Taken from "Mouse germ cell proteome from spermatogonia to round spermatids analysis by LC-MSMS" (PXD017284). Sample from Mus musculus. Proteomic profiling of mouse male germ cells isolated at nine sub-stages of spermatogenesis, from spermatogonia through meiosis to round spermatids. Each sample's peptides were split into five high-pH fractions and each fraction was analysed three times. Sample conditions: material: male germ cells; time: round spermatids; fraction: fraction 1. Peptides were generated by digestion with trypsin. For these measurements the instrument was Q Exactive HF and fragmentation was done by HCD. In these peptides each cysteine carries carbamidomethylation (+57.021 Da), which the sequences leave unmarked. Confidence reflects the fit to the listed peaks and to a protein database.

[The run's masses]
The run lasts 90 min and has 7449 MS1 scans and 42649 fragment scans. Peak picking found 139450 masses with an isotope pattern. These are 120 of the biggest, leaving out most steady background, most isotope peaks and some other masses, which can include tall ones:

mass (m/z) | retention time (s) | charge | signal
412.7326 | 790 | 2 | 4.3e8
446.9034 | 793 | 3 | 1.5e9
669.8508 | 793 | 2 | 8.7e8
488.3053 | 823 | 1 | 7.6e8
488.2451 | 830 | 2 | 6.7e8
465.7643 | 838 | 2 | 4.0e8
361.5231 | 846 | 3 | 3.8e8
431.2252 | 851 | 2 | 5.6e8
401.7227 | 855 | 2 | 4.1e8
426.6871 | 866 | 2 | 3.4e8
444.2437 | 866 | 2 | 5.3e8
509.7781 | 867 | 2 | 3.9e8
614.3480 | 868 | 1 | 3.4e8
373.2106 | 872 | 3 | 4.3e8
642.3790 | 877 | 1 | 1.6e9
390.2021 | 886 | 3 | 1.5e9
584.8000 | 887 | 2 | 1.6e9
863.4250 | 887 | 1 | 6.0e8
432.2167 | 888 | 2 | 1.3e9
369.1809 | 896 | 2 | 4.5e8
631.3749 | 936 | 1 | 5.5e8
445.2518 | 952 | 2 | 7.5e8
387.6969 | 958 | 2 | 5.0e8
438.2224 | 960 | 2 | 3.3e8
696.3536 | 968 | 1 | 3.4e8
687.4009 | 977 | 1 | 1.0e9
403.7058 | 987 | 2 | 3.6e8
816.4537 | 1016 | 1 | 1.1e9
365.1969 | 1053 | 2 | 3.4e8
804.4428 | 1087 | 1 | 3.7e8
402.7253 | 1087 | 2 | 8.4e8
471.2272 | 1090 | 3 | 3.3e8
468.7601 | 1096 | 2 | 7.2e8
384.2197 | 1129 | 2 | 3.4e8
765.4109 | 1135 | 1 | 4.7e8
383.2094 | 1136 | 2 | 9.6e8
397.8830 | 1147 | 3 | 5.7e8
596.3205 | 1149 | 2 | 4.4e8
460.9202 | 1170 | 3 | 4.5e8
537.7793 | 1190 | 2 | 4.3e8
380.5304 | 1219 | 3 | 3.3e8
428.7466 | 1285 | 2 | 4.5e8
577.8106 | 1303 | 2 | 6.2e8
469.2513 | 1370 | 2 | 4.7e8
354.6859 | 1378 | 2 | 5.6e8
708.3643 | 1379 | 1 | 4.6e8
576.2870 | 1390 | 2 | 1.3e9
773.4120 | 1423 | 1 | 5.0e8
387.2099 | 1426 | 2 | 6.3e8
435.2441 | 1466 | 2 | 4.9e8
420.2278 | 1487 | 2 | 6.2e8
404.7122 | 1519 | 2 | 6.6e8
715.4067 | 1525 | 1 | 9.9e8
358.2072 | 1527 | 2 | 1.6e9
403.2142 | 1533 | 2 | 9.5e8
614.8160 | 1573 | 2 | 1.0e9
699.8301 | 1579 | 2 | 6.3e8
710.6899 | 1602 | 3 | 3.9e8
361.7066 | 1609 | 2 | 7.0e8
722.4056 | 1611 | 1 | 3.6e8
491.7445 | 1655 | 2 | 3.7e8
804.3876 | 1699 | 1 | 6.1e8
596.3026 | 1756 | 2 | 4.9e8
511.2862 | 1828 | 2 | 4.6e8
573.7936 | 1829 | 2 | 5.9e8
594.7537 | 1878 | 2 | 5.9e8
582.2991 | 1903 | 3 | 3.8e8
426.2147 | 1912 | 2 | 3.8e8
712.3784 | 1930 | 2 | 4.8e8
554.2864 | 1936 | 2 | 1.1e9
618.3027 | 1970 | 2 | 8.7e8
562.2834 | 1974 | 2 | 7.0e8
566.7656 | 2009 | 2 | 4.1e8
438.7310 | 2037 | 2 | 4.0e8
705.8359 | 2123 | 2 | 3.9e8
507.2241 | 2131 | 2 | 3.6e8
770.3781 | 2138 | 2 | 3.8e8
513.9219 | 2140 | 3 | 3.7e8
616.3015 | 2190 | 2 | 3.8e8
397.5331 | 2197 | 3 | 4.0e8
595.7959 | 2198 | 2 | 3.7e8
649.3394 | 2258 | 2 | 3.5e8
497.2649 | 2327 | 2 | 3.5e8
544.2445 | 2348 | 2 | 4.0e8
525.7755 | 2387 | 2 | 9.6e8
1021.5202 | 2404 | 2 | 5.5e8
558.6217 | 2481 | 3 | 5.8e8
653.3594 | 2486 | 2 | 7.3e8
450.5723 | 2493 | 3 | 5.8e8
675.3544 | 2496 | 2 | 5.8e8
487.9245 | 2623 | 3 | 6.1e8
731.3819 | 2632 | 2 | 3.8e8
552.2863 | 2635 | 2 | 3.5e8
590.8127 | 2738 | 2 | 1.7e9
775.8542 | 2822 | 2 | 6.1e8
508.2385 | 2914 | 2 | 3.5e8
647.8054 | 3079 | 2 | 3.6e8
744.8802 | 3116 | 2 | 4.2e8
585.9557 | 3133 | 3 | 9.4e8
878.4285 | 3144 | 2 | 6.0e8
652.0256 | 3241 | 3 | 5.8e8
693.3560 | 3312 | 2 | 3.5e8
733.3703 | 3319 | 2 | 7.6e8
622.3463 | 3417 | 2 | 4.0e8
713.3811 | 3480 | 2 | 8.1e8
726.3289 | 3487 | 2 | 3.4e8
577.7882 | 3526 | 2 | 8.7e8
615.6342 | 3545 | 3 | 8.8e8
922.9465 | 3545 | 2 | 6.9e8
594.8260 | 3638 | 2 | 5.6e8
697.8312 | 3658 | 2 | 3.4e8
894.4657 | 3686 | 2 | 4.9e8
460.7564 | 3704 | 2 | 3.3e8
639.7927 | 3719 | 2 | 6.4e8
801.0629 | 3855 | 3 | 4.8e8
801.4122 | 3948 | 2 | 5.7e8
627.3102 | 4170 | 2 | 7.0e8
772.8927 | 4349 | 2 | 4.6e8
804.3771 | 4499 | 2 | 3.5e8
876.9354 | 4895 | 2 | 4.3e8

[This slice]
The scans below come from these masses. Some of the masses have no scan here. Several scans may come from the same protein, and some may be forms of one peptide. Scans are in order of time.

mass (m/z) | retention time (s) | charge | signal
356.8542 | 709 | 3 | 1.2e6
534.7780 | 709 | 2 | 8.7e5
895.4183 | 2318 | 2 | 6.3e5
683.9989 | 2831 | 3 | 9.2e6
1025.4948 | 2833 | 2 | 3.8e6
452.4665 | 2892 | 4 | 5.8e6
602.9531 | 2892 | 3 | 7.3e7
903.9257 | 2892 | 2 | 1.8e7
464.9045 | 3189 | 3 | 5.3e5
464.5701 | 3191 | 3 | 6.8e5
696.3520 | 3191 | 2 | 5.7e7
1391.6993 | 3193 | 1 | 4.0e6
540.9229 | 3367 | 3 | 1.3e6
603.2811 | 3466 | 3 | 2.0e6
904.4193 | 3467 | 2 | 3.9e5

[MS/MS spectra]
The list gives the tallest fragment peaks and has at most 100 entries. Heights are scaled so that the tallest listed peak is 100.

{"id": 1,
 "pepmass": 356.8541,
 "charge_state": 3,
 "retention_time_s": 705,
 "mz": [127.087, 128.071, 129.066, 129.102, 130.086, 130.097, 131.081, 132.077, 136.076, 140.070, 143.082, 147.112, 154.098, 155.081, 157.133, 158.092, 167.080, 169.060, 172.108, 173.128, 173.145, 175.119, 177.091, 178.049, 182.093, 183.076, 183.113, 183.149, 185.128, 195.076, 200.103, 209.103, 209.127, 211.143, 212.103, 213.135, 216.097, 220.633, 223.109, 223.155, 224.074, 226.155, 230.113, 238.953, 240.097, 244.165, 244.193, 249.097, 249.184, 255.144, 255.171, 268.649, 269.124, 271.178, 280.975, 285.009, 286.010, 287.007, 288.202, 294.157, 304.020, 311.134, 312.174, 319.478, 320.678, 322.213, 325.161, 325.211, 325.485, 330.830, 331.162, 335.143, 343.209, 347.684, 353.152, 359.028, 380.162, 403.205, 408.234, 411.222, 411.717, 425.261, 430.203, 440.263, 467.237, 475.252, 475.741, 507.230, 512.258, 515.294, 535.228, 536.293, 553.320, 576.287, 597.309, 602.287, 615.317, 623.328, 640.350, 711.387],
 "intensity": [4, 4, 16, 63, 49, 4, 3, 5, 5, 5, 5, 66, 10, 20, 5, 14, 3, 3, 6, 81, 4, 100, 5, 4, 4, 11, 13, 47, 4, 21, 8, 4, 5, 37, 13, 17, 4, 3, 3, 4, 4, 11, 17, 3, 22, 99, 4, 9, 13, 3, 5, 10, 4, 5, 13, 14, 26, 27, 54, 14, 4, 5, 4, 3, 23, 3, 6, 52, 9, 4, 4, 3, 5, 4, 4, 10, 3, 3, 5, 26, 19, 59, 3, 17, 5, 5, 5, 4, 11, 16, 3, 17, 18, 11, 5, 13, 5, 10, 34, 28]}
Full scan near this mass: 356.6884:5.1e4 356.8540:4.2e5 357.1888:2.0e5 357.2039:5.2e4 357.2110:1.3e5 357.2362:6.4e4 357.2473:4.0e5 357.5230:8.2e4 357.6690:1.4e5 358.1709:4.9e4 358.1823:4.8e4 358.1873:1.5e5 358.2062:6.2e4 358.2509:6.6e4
ID: TQQASQHIR, high
Protein: La-related protein 7 (Larp7, Q05CL8)
Ions assigned: y1 (175.119); y3 (425.261); y2 (288.202); y5 (640.350); y6 (711.387); y7-H2O²⁺ (411.222); y5²⁺ (320.678); y7-NH3²⁺ (411.717); y4 (553.320); b2 (230.113); y4-NH3 (536.293); y3²⁺ (213.135); y1-NH3 (158.092); b2-H2O (212.103); y4-NH3²⁺ (268.649); y5-NH3 (623.328); y3-NH3 (408.234); y8-H2O²⁺ (475.252); y2-NH3 (271.178); y8-NH3²⁺ (475.741); y6-NH3²⁺ (347.684)

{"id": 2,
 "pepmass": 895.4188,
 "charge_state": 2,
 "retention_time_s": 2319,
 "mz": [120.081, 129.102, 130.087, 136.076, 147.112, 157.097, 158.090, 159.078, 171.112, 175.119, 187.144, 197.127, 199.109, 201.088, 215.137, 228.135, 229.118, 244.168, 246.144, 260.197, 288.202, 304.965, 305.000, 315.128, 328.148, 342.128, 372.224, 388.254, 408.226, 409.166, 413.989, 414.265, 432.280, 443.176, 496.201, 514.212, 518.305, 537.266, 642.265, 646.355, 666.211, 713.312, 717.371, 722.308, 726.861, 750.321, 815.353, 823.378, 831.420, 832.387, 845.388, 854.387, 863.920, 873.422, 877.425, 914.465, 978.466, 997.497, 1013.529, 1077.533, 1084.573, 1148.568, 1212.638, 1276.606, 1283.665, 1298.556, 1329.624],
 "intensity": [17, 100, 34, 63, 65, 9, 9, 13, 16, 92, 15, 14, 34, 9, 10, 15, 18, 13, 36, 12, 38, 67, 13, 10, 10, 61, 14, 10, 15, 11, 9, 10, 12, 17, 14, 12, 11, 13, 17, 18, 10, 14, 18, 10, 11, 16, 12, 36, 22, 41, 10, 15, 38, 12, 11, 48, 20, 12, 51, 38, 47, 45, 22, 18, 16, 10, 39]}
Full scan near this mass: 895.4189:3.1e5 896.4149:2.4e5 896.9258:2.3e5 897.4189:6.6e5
ID: TPEDAQAVM[Oxidation]NAQTEIR, high
Protein: La-related protein 7 (Larp7, Q05CL8)
Ions assigned: y1 (175.119); int(PED) (342.128); y9-CH4SO (1013.529); y8-CH4SO (914.465); y10-CH4SO (1084.573); y10 (1148.568); y9 (1077.533); y2 (288.202); b2 (199.109); y7 (831.420); y11-CH4SO (1212.638); y8 (978.466); y11 (1276.606); y5 (646.355); b4 (443.176); b6 (642.265); y12-CH4SO (1283.665); a2 (171.112); b5-H2O (496.201); b7 (713.312); b5 (514.212); b3 (328.148); int(DAQ) (315.128); y1-NH3 (158.090)

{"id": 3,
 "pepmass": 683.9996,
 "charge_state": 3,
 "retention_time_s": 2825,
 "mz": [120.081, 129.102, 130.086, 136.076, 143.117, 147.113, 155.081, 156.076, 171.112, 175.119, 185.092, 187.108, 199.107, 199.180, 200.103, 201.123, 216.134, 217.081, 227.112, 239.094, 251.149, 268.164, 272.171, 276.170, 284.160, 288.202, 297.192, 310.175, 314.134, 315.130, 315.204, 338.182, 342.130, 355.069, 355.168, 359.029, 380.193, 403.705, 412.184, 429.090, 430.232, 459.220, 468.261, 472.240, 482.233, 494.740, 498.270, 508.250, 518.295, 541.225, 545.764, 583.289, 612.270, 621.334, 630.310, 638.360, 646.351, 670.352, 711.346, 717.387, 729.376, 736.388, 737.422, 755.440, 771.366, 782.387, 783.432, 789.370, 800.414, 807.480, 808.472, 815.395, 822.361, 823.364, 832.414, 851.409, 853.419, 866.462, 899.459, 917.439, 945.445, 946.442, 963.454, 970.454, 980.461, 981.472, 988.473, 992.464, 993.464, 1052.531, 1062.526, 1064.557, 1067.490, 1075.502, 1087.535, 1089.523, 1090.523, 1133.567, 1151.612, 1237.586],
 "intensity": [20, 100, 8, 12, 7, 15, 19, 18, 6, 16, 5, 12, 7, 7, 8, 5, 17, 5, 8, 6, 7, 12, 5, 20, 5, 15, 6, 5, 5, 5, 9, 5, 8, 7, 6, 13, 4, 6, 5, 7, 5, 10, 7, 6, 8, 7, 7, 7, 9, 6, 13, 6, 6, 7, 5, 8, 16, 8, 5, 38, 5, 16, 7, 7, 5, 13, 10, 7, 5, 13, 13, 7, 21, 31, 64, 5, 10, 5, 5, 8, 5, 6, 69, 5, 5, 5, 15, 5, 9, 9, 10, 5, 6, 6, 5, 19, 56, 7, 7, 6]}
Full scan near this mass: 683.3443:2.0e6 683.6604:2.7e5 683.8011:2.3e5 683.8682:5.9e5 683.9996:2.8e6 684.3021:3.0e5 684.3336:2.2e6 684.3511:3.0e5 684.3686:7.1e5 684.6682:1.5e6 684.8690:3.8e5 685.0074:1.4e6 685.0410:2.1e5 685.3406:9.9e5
Relative to scan 2, the neutral mass is about 260.15 Da heavier. The peaks in common include scan 2's y1, y2 and y5.
ID: FKTPEDAQAVMN[Deamidated]AQTEIR, high
Protein: La-related protein 7 (Larp7, Q05CL8)
Ions assigned: y8 (963.454); y7 (832.414); y6 (717.387); F immonium (120.081); b2 (276.170); y5 (646.351); y1 (175.119); b9 (988.473); y2 (288.202); y9 (1062.526); b8²⁺ (459.220); y4 (518.295); y8²⁺ (482.233); b8 (917.439); int(PED) (342.130); y7-NH3 (815.395); b9²⁺ (494.740); b7 (789.370); y10 (1133.567); y8-NH3 (946.442); int(QTEI) (472.240); int(PEDAQ) (541.225); b10 (1087.535); b7-H2O (771.366); b9-H2O (970.454); int(DAQ) (315.130); y8-H2O (945.445)

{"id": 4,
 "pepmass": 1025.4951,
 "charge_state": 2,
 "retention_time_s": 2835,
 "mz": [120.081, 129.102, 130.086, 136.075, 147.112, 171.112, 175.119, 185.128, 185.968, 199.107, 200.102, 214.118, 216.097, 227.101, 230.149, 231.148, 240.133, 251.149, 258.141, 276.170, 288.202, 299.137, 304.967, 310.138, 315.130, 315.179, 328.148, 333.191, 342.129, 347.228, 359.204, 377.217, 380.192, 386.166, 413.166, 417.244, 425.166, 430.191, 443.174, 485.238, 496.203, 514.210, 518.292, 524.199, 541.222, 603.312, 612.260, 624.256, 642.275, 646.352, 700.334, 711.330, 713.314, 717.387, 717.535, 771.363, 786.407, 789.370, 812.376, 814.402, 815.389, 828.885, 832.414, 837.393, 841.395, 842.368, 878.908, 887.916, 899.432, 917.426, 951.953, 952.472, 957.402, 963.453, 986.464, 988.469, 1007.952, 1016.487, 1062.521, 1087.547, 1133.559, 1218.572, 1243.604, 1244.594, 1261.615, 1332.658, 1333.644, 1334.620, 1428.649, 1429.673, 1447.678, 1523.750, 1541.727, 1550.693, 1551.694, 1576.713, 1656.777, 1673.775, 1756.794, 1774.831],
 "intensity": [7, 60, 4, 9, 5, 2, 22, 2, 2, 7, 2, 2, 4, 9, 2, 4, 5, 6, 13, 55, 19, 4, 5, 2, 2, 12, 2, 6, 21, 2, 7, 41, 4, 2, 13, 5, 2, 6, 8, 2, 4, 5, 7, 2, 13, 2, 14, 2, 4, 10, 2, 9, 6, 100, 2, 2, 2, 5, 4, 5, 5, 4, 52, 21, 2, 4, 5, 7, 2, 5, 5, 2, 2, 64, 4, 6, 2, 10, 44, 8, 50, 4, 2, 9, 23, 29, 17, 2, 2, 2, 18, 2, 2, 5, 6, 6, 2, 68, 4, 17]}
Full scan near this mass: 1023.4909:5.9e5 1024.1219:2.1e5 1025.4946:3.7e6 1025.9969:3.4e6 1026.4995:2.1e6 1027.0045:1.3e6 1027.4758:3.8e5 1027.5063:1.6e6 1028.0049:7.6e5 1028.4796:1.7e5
The same neutral mass as scan 3, in a different charge state and at about the same time. The peaks in common include scan 3's y2, y4, y5, y6, y7, y8, y9 and y10.
ID: FKTPEDAQAVMN[Deamidated]AQTEIR, high
Protein: La-related protein 7 (Larp7, Q05CL8)
Ions assigned: y6 (717.387); y15 (1673.775); y8 (963.453); b2 (276.170); y7 (832.414); y10 (1133.559); y9 (1062.521); b3 (377.217); y12 (1332.658); y11 (1261.615); y1 (175.119); y15²⁺ (837.393); int(PED) (342.129); y2 (288.202); y13 (1447.678); y16 (1774.831); int(PEDAQA) (612.260); int(PEDAQ) (541.222); int(PEDA) (413.166); y5 (646.352); prec-H2O²⁺ (1016.487); int(PE) (227.101); y11-NH3 (1244.594); int(TPED) (443.174); b10 (1087.547); b3-H2O (359.204); int(TP) (199.107); F immonium (120.081); y16²⁺ (887.916); y4 (518.292); int(AQTE) (430.191); b9 (988.469); y14 (1576.713); b7 (789.370); y16-H2O²⁺ (878.908); y7-H2O (814.402); y7-NH3 (815.389); y17²⁺ (951.953); b8 (917.426); y3 (417.244); b11 (1218.572); y15-NH3²⁺ (828.885); int(TPE-H2O) (310.138); int(DAQA) (386.166); y11-H2O (1243.604); b7-H2O (771.363); b6-H2O (700.334); int(TPE) (328.148); int(AV) (171.112); int(DAQ) (315.130); b5 (603.312); int(AQ) (200.102); b8-H2O (899.432); y13-H2O (1429.673); int(KT) (230.149)

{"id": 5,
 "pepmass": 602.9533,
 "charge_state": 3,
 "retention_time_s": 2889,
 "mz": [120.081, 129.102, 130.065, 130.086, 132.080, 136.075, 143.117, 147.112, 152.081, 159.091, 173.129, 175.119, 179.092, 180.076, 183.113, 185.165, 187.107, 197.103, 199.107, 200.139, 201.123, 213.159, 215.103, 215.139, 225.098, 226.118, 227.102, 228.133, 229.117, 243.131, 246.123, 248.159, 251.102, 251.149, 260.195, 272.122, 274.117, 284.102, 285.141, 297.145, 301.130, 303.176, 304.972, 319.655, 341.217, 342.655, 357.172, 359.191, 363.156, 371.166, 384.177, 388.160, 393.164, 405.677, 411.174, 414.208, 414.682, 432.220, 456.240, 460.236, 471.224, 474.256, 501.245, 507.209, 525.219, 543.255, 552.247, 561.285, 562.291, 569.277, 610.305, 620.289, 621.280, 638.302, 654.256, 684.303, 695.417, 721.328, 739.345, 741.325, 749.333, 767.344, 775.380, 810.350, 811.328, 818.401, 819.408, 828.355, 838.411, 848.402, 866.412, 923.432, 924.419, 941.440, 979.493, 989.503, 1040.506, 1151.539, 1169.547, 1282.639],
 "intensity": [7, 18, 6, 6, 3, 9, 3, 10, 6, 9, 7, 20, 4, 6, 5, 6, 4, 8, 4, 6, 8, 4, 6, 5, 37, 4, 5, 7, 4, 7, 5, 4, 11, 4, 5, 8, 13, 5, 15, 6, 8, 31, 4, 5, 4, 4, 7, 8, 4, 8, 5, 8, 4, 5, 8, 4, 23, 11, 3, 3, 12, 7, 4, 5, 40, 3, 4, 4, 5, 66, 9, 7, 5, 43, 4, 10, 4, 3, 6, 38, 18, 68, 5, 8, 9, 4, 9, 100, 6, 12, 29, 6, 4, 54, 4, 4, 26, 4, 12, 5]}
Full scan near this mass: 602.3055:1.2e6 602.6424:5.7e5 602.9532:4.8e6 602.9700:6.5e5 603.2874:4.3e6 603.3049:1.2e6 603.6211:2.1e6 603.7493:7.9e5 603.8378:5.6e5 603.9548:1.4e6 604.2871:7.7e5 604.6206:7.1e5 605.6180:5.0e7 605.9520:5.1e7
ID: HSWNLEVLSGDHEQR, high
Protein: La-related protein 7 (Larp7, Q05CL8)
Ions assigned: y7 (828.355); b6 (767.344); y4 (569.277); y8 (941.440); b5 (638.302); b4 (525.219); y6 (741.325); b2 (225.098); y2 (303.176); b7 (866.412); y9 (1040.506); y7²⁺ (414.682); y1 (175.119); b6-H2O (749.333); y4²⁺ (285.141); int(SW) (274.117); y10 (1169.547); y8²⁺ (471.224); b7-H2O (848.402); y3 (432.220); y5 (684.303); y7-NH3 (811.328); a5 (610.305); W immonium (159.091); int(LS) (201.123); int(SWN) (388.160); int(WN) (301.130); y7-H2O (810.350); a2 (197.103); b3 (411.174); y6²⁺ (371.166); int(NL) (228.133); b5-H2O (620.289); int(LE) (243.131); int(LS-CO) (173.129); a6 (739.345); int(VL-CO) (185.165); y8-H2O (923.432); int(NL-CO) (200.139); int(LE-CO) (215.139); b6²⁺ (384.177); b5-NH3 (621.280); int(SW-CO) (246.123); b4-H2O (507.209); y7-H2O²⁺ (405.677); b5²⁺ (319.655); y11 (1282.639); int(LS-H2O) (183.113); y8-NH3 (924.419); int(VL) (213.159); int(SWNL) (501.245); y3-H2O (414.208); int(EV) (229.117); y4-NH3 (552.247); y5²⁺ (342.655); y10-H2O (1151.539); b3-H2O (393.164); b8 (979.493); int(WNLE) (543.255); int(NLEV) (456.240)

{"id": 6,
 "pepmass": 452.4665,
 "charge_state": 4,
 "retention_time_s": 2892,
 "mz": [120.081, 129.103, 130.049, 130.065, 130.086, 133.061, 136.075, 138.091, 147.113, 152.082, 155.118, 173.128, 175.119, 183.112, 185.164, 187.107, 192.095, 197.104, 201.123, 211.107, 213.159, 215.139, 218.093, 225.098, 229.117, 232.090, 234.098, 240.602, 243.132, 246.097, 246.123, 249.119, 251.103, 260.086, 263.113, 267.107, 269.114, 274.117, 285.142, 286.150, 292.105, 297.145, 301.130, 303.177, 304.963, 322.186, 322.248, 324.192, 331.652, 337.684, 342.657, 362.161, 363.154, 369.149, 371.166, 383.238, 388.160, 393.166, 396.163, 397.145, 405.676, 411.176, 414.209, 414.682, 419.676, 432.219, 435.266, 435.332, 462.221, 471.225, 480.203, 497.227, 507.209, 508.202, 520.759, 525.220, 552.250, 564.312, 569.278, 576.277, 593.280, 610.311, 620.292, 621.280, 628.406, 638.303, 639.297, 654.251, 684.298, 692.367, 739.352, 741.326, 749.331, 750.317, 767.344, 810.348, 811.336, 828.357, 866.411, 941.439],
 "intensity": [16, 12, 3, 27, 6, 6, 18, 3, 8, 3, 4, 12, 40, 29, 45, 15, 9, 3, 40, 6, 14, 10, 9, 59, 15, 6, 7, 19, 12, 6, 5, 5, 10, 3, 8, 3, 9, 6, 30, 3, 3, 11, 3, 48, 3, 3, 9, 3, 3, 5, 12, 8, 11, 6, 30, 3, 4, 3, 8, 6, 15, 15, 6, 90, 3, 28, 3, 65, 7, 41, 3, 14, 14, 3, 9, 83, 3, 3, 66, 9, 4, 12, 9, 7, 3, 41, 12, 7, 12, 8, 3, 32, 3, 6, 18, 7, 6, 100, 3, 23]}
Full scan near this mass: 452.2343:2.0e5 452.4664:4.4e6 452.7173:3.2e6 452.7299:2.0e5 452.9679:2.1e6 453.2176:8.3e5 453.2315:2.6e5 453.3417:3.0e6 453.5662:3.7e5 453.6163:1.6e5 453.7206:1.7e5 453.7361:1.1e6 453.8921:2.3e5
The same neutral mass as scan 5, in a different charge state and at about the same time. Recurring here: that scan's y5, y5²⁺, y6, y6²⁺, y7, y7²⁺, y8 and y8²⁺.
ID: HSWNLEVLSGDHEQR, high
Protein: La-related protein 7 (Larp7, Q05CL8)
Ions assigned: y7 (828.357); y7²⁺ (414.682); b4 (525.220); y4 (569.278); b2 (225.098); y2 (303.177); int(VL-CO) (185.164); b5 (638.303); y8²⁺ (471.225); y1 (175.119); int(LS) (201.123); y6 (741.326); y4²⁺ (285.142); y6²⁺ (371.166); int(LS-H2O) (183.112); y3 (432.219); y8 (941.439); b6 (767.344); int(EV) (229.117); b3 (411.176); y7-H2O²⁺ (405.676); b4-H2O (507.209); a4 (497.227); int(VL) (213.159); int(LS-CO) (173.128); a5 (610.311); y5 (684.298); y5²⁺ (342.657); int(LE) (243.132); int(LE-CO) (215.139); y9²⁺ (520.759); y10-H2O²⁺ (576.277); b5-H2O (620.292); y6-H2O²⁺ (362.161); b4²⁺ (263.113); b5-NH3 (621.280); y7-H2O (810.348); y8-H2O²⁺ (462.221); int(SW) (274.117); b6-NH3 (750.317); int(SGDH) (397.145); y3-H2O (414.209); y7-NH3 (811.336); int(EV-H2O) (211.107); int(SW-CO) (246.123); int(SWN) (388.160); y2-NH3 (286.150); a2 (197.104); b3-H2O (393.166); int(HE) (267.107); b6-H2O (749.331); b7 (866.411); a6 (739.352); int(WN) (301.130); int(SGD) (260.086); y4-NH3 (552.250)

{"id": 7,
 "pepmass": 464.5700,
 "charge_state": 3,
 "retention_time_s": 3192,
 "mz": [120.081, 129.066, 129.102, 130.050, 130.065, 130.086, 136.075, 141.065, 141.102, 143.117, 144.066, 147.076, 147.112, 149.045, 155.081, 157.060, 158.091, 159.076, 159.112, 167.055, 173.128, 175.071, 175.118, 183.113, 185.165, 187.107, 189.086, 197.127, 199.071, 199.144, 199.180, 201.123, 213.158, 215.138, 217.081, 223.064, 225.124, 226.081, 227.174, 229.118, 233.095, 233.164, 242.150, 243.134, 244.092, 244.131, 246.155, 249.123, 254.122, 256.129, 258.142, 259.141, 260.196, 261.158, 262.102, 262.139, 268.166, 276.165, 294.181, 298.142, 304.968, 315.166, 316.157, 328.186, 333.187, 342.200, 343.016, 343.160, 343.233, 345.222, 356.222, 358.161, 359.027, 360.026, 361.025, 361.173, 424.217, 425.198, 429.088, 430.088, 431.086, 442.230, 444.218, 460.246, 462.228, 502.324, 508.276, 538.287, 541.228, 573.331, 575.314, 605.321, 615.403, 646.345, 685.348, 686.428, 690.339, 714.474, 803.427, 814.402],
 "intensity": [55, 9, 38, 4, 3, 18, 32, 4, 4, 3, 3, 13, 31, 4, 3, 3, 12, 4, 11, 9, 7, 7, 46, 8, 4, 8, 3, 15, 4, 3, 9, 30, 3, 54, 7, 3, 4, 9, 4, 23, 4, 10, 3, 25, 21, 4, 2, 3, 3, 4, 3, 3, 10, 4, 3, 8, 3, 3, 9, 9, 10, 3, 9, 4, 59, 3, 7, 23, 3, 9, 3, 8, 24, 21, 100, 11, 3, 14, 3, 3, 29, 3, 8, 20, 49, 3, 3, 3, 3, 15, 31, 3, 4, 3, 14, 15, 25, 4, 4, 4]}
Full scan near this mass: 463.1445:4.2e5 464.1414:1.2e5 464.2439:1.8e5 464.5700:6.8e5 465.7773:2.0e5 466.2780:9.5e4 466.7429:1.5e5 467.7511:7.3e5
ID: SSSVVELDLEGTR, high
Protein: La-related protein 7 (Larp7, Q05CL8)
Ions assigned: y3 (333.187); y4 (462.228); y1 (175.118); y5 (575.314); y6 (690.339); b4-H2O (343.160); b3-H2O (244.092); b5 (460.246); a2 (147.076); y1-NH3 (158.091); b4 (361.173); y3-NH3 (316.157); y4-H2O (444.218); int(ELD) (358.161); b2 (175.071); y7 (803.427); int(VVE) (328.186); y2-NH3 (259.141); b2-H2O (157.060); y2 (276.165); b5-H2O (442.230); int(VEL) (342.200); b3 (262.102)

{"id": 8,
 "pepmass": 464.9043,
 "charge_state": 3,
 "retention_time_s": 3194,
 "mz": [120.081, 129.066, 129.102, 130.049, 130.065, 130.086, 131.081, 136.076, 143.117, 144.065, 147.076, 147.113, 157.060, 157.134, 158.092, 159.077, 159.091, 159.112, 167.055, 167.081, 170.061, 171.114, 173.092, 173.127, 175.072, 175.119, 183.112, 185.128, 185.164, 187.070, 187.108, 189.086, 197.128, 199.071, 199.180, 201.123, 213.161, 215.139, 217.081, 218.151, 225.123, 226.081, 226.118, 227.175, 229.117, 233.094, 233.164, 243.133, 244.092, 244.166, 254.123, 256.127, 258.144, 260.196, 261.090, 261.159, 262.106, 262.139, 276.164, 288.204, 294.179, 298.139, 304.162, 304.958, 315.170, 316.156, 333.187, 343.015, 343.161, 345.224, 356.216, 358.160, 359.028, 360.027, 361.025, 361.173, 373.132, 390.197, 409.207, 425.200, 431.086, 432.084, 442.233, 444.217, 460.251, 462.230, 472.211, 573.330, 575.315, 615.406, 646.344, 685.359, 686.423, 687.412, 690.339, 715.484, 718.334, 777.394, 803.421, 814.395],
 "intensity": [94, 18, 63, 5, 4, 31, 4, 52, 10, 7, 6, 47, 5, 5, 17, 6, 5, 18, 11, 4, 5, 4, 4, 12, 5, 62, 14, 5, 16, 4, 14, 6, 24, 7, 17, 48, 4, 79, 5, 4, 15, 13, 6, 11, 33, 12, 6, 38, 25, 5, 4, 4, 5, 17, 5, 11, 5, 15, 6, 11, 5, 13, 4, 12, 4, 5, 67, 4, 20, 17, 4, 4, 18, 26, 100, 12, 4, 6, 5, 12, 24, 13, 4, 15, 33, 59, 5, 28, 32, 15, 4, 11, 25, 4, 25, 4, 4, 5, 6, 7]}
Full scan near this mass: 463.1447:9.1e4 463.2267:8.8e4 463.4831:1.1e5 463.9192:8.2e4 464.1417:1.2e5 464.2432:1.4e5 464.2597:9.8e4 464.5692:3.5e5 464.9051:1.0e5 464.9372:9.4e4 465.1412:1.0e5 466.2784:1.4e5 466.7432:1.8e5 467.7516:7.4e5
ID: SSSVVELDLEGTR selected as M+1, high
Protein: La-related protein 7 (Larp7, Q05CL8)
Ions assigned: y3 (333.187); y1 (175.119); y4 (462.230); y5 (575.315); y6 (690.339); b3-H2O (244.092); b4-H2O (343.161); y1-NH3 (158.092); y4-H2O (444.217); b4 (361.173); y7 (803.421); y2 (276.164); a2 (147.076); b2 (175.072); y3-NH3 (316.156); b2-H2O (157.060); b3 (262.106); b5-H2O (442.233); int(ELD) (358.160)

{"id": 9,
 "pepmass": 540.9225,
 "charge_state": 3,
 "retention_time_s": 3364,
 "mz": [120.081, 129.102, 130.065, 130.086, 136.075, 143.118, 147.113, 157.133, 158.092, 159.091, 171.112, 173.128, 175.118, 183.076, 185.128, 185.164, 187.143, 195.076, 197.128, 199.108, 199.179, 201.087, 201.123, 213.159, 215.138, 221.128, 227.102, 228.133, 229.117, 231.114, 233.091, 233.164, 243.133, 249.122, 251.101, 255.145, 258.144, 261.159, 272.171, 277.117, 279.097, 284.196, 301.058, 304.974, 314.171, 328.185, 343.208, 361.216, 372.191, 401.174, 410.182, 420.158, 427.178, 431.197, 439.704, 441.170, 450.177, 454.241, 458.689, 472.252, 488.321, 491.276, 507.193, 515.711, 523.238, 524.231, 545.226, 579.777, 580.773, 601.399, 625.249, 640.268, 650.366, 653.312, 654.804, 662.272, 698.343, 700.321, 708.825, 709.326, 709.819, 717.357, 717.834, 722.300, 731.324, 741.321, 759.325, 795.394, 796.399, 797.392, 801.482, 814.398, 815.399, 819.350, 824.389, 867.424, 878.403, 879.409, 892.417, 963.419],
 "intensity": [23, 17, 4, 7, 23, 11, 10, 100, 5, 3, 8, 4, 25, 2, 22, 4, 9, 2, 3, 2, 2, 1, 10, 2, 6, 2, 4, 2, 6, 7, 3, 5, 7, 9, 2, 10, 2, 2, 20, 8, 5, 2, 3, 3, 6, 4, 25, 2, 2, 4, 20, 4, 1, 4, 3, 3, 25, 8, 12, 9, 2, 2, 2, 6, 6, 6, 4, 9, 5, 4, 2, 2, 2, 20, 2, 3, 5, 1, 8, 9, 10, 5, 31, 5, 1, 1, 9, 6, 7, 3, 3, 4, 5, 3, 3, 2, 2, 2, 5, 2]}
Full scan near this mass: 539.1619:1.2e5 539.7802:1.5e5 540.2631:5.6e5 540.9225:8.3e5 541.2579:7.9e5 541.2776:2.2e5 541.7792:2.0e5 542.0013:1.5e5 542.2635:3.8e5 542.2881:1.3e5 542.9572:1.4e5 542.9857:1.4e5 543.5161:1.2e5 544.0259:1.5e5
ID: AIEFLNNPPEEAPR, carrying an aluminium ion in place of three protons (+23.958 Da) at an undetermined site, fairly high
Protein: La-related protein 7 (Larp7, Q05CL8)
Ions assigned: a2 (157.133); y1 (175.118); y3 (343.208); F immonium (120.081); b2 (185.128); y7²⁺ (410.182); y2 (272.171); y8-NH3²⁺ (458.689); y2-NH3 (255.145); y12-H2O²⁺ (709.819); int(EF-CO) (249.122); y4 (472.252); y4-H2O (454.241); int(EF) (277.117); int(IE) (243.133); y9²⁺ (524.231); int(IE-CO) (215.138); y9-NH3²⁺ (515.711); b3 (314.171); y1-NH3 (158.092); int(FL-CO) (233.164); y6 (722.300); y10²⁺ (580.773); y7-H2O²⁺ (401.174); y7 (819.350); int(FL) (261.159); int(LN) (228.133); int(EA-H2O) (183.076); y5 (625.249); int(EA) (201.087)

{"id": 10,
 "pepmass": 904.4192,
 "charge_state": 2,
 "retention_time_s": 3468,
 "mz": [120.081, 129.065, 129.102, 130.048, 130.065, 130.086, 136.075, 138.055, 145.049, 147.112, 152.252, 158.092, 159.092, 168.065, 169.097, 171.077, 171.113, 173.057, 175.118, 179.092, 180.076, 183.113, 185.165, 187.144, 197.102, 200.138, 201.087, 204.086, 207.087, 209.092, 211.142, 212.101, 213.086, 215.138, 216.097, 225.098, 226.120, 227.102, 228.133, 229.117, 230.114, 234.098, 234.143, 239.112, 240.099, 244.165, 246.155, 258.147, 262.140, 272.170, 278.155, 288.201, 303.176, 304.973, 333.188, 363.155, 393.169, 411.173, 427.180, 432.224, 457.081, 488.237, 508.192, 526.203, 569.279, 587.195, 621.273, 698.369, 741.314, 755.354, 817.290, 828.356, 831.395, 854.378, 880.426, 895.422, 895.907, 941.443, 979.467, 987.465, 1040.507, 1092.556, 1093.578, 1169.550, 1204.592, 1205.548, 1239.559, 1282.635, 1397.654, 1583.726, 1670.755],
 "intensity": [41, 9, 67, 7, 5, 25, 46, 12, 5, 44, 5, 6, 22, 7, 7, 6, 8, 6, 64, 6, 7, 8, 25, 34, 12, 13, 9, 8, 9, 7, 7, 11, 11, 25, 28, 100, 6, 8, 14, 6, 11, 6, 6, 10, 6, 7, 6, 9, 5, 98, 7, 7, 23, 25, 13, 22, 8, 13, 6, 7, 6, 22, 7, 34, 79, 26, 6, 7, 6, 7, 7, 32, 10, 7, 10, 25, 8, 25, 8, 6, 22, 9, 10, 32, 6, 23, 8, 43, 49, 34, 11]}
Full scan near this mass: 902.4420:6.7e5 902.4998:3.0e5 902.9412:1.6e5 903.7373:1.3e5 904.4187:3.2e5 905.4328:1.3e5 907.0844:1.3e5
Compared with scan 5, this peptide measures about 0.99 Da heavier. Recurring here: scan 5's y3, y4, y6, y7, y8, y9, y10 and y11. Shifted by that mass: that scan's b4 to 526.203.
ID: HSWN[Deamidated]LEVLSGDHEQR, high
Protein: La-related protein 7 (Larp7, Q05CL8)
Ions assigned: b2 (225.098); y4 (569.279); y1 (175.118); y12 (1397.654); y11 (1282.635); b4 (526.203); y13 (1583.726); y7 (828.356); y10 (1169.550); prec-H2O²⁺ (895.422); y8 (941.443); y2 (303.176); W immonium (159.092); y9 (1040.507); b3 (411.173); a2 (197.102); y14 (1670.755); b2-H2O (207.087); b3-H2O (393.169); prec-NH3²⁺ (895.907); b11 (1239.559); y3 (432.224); b4-H2O (508.192); y1-NH3 (158.092); b5-H2O (621.273); y6 (741.314); int(GD) (173.057); int(N[Deamidated]L) (229.117)

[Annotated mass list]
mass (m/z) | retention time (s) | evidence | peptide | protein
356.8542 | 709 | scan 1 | TQQASQHIR | Larp7
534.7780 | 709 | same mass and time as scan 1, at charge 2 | TQQASQHIR | Larp7
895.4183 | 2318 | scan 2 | TPEDAQAVM[Oxidation]NAQTEIR | Larp7
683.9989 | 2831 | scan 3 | FKTPEDAQAVMN[Deamidated]AQTEIR | Larp7
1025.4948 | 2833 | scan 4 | FKTPEDAQAVMN[Deamidated]AQTEIR | Larp7
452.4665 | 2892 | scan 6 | HSWNLEVLSGDHEQR | Larp7
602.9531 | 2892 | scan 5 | HSWNLEVLSGDHEQR | Larp7
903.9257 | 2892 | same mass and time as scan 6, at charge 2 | HSWNLEVLSGDHEQR | Larp7
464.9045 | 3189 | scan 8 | SSSVVELDLEGTR selected as M+1 | Larp7
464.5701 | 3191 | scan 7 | SSSVVELDLEGTR | Larp7
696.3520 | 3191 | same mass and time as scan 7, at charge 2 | SSSVVELDLEGTR | Larp7
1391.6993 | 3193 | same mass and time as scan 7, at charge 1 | SSSVVELDLEGTR | Larp7
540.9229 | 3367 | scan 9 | AIEFLNNPPEEAPR and an aluminium ion in place of three protons (+23.958 Da), position not fixed by the fragments | Larp7
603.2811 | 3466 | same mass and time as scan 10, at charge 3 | HSWN[Deamidated]LEVLSGDHEQR | Larp7
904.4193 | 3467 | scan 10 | HSWN[Deamidated]LEVLSGDHEQR | Larp7

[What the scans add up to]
- Scans 1, 2, 3, 4, 5, 6, 7, 8, 9 and 10: 6 peptides of La-related protein 7 (Larp7, Q05CL8). These scans cover residues 90-102, 176-189, 485-502, 505-519 and 557-565 of its 570 residues.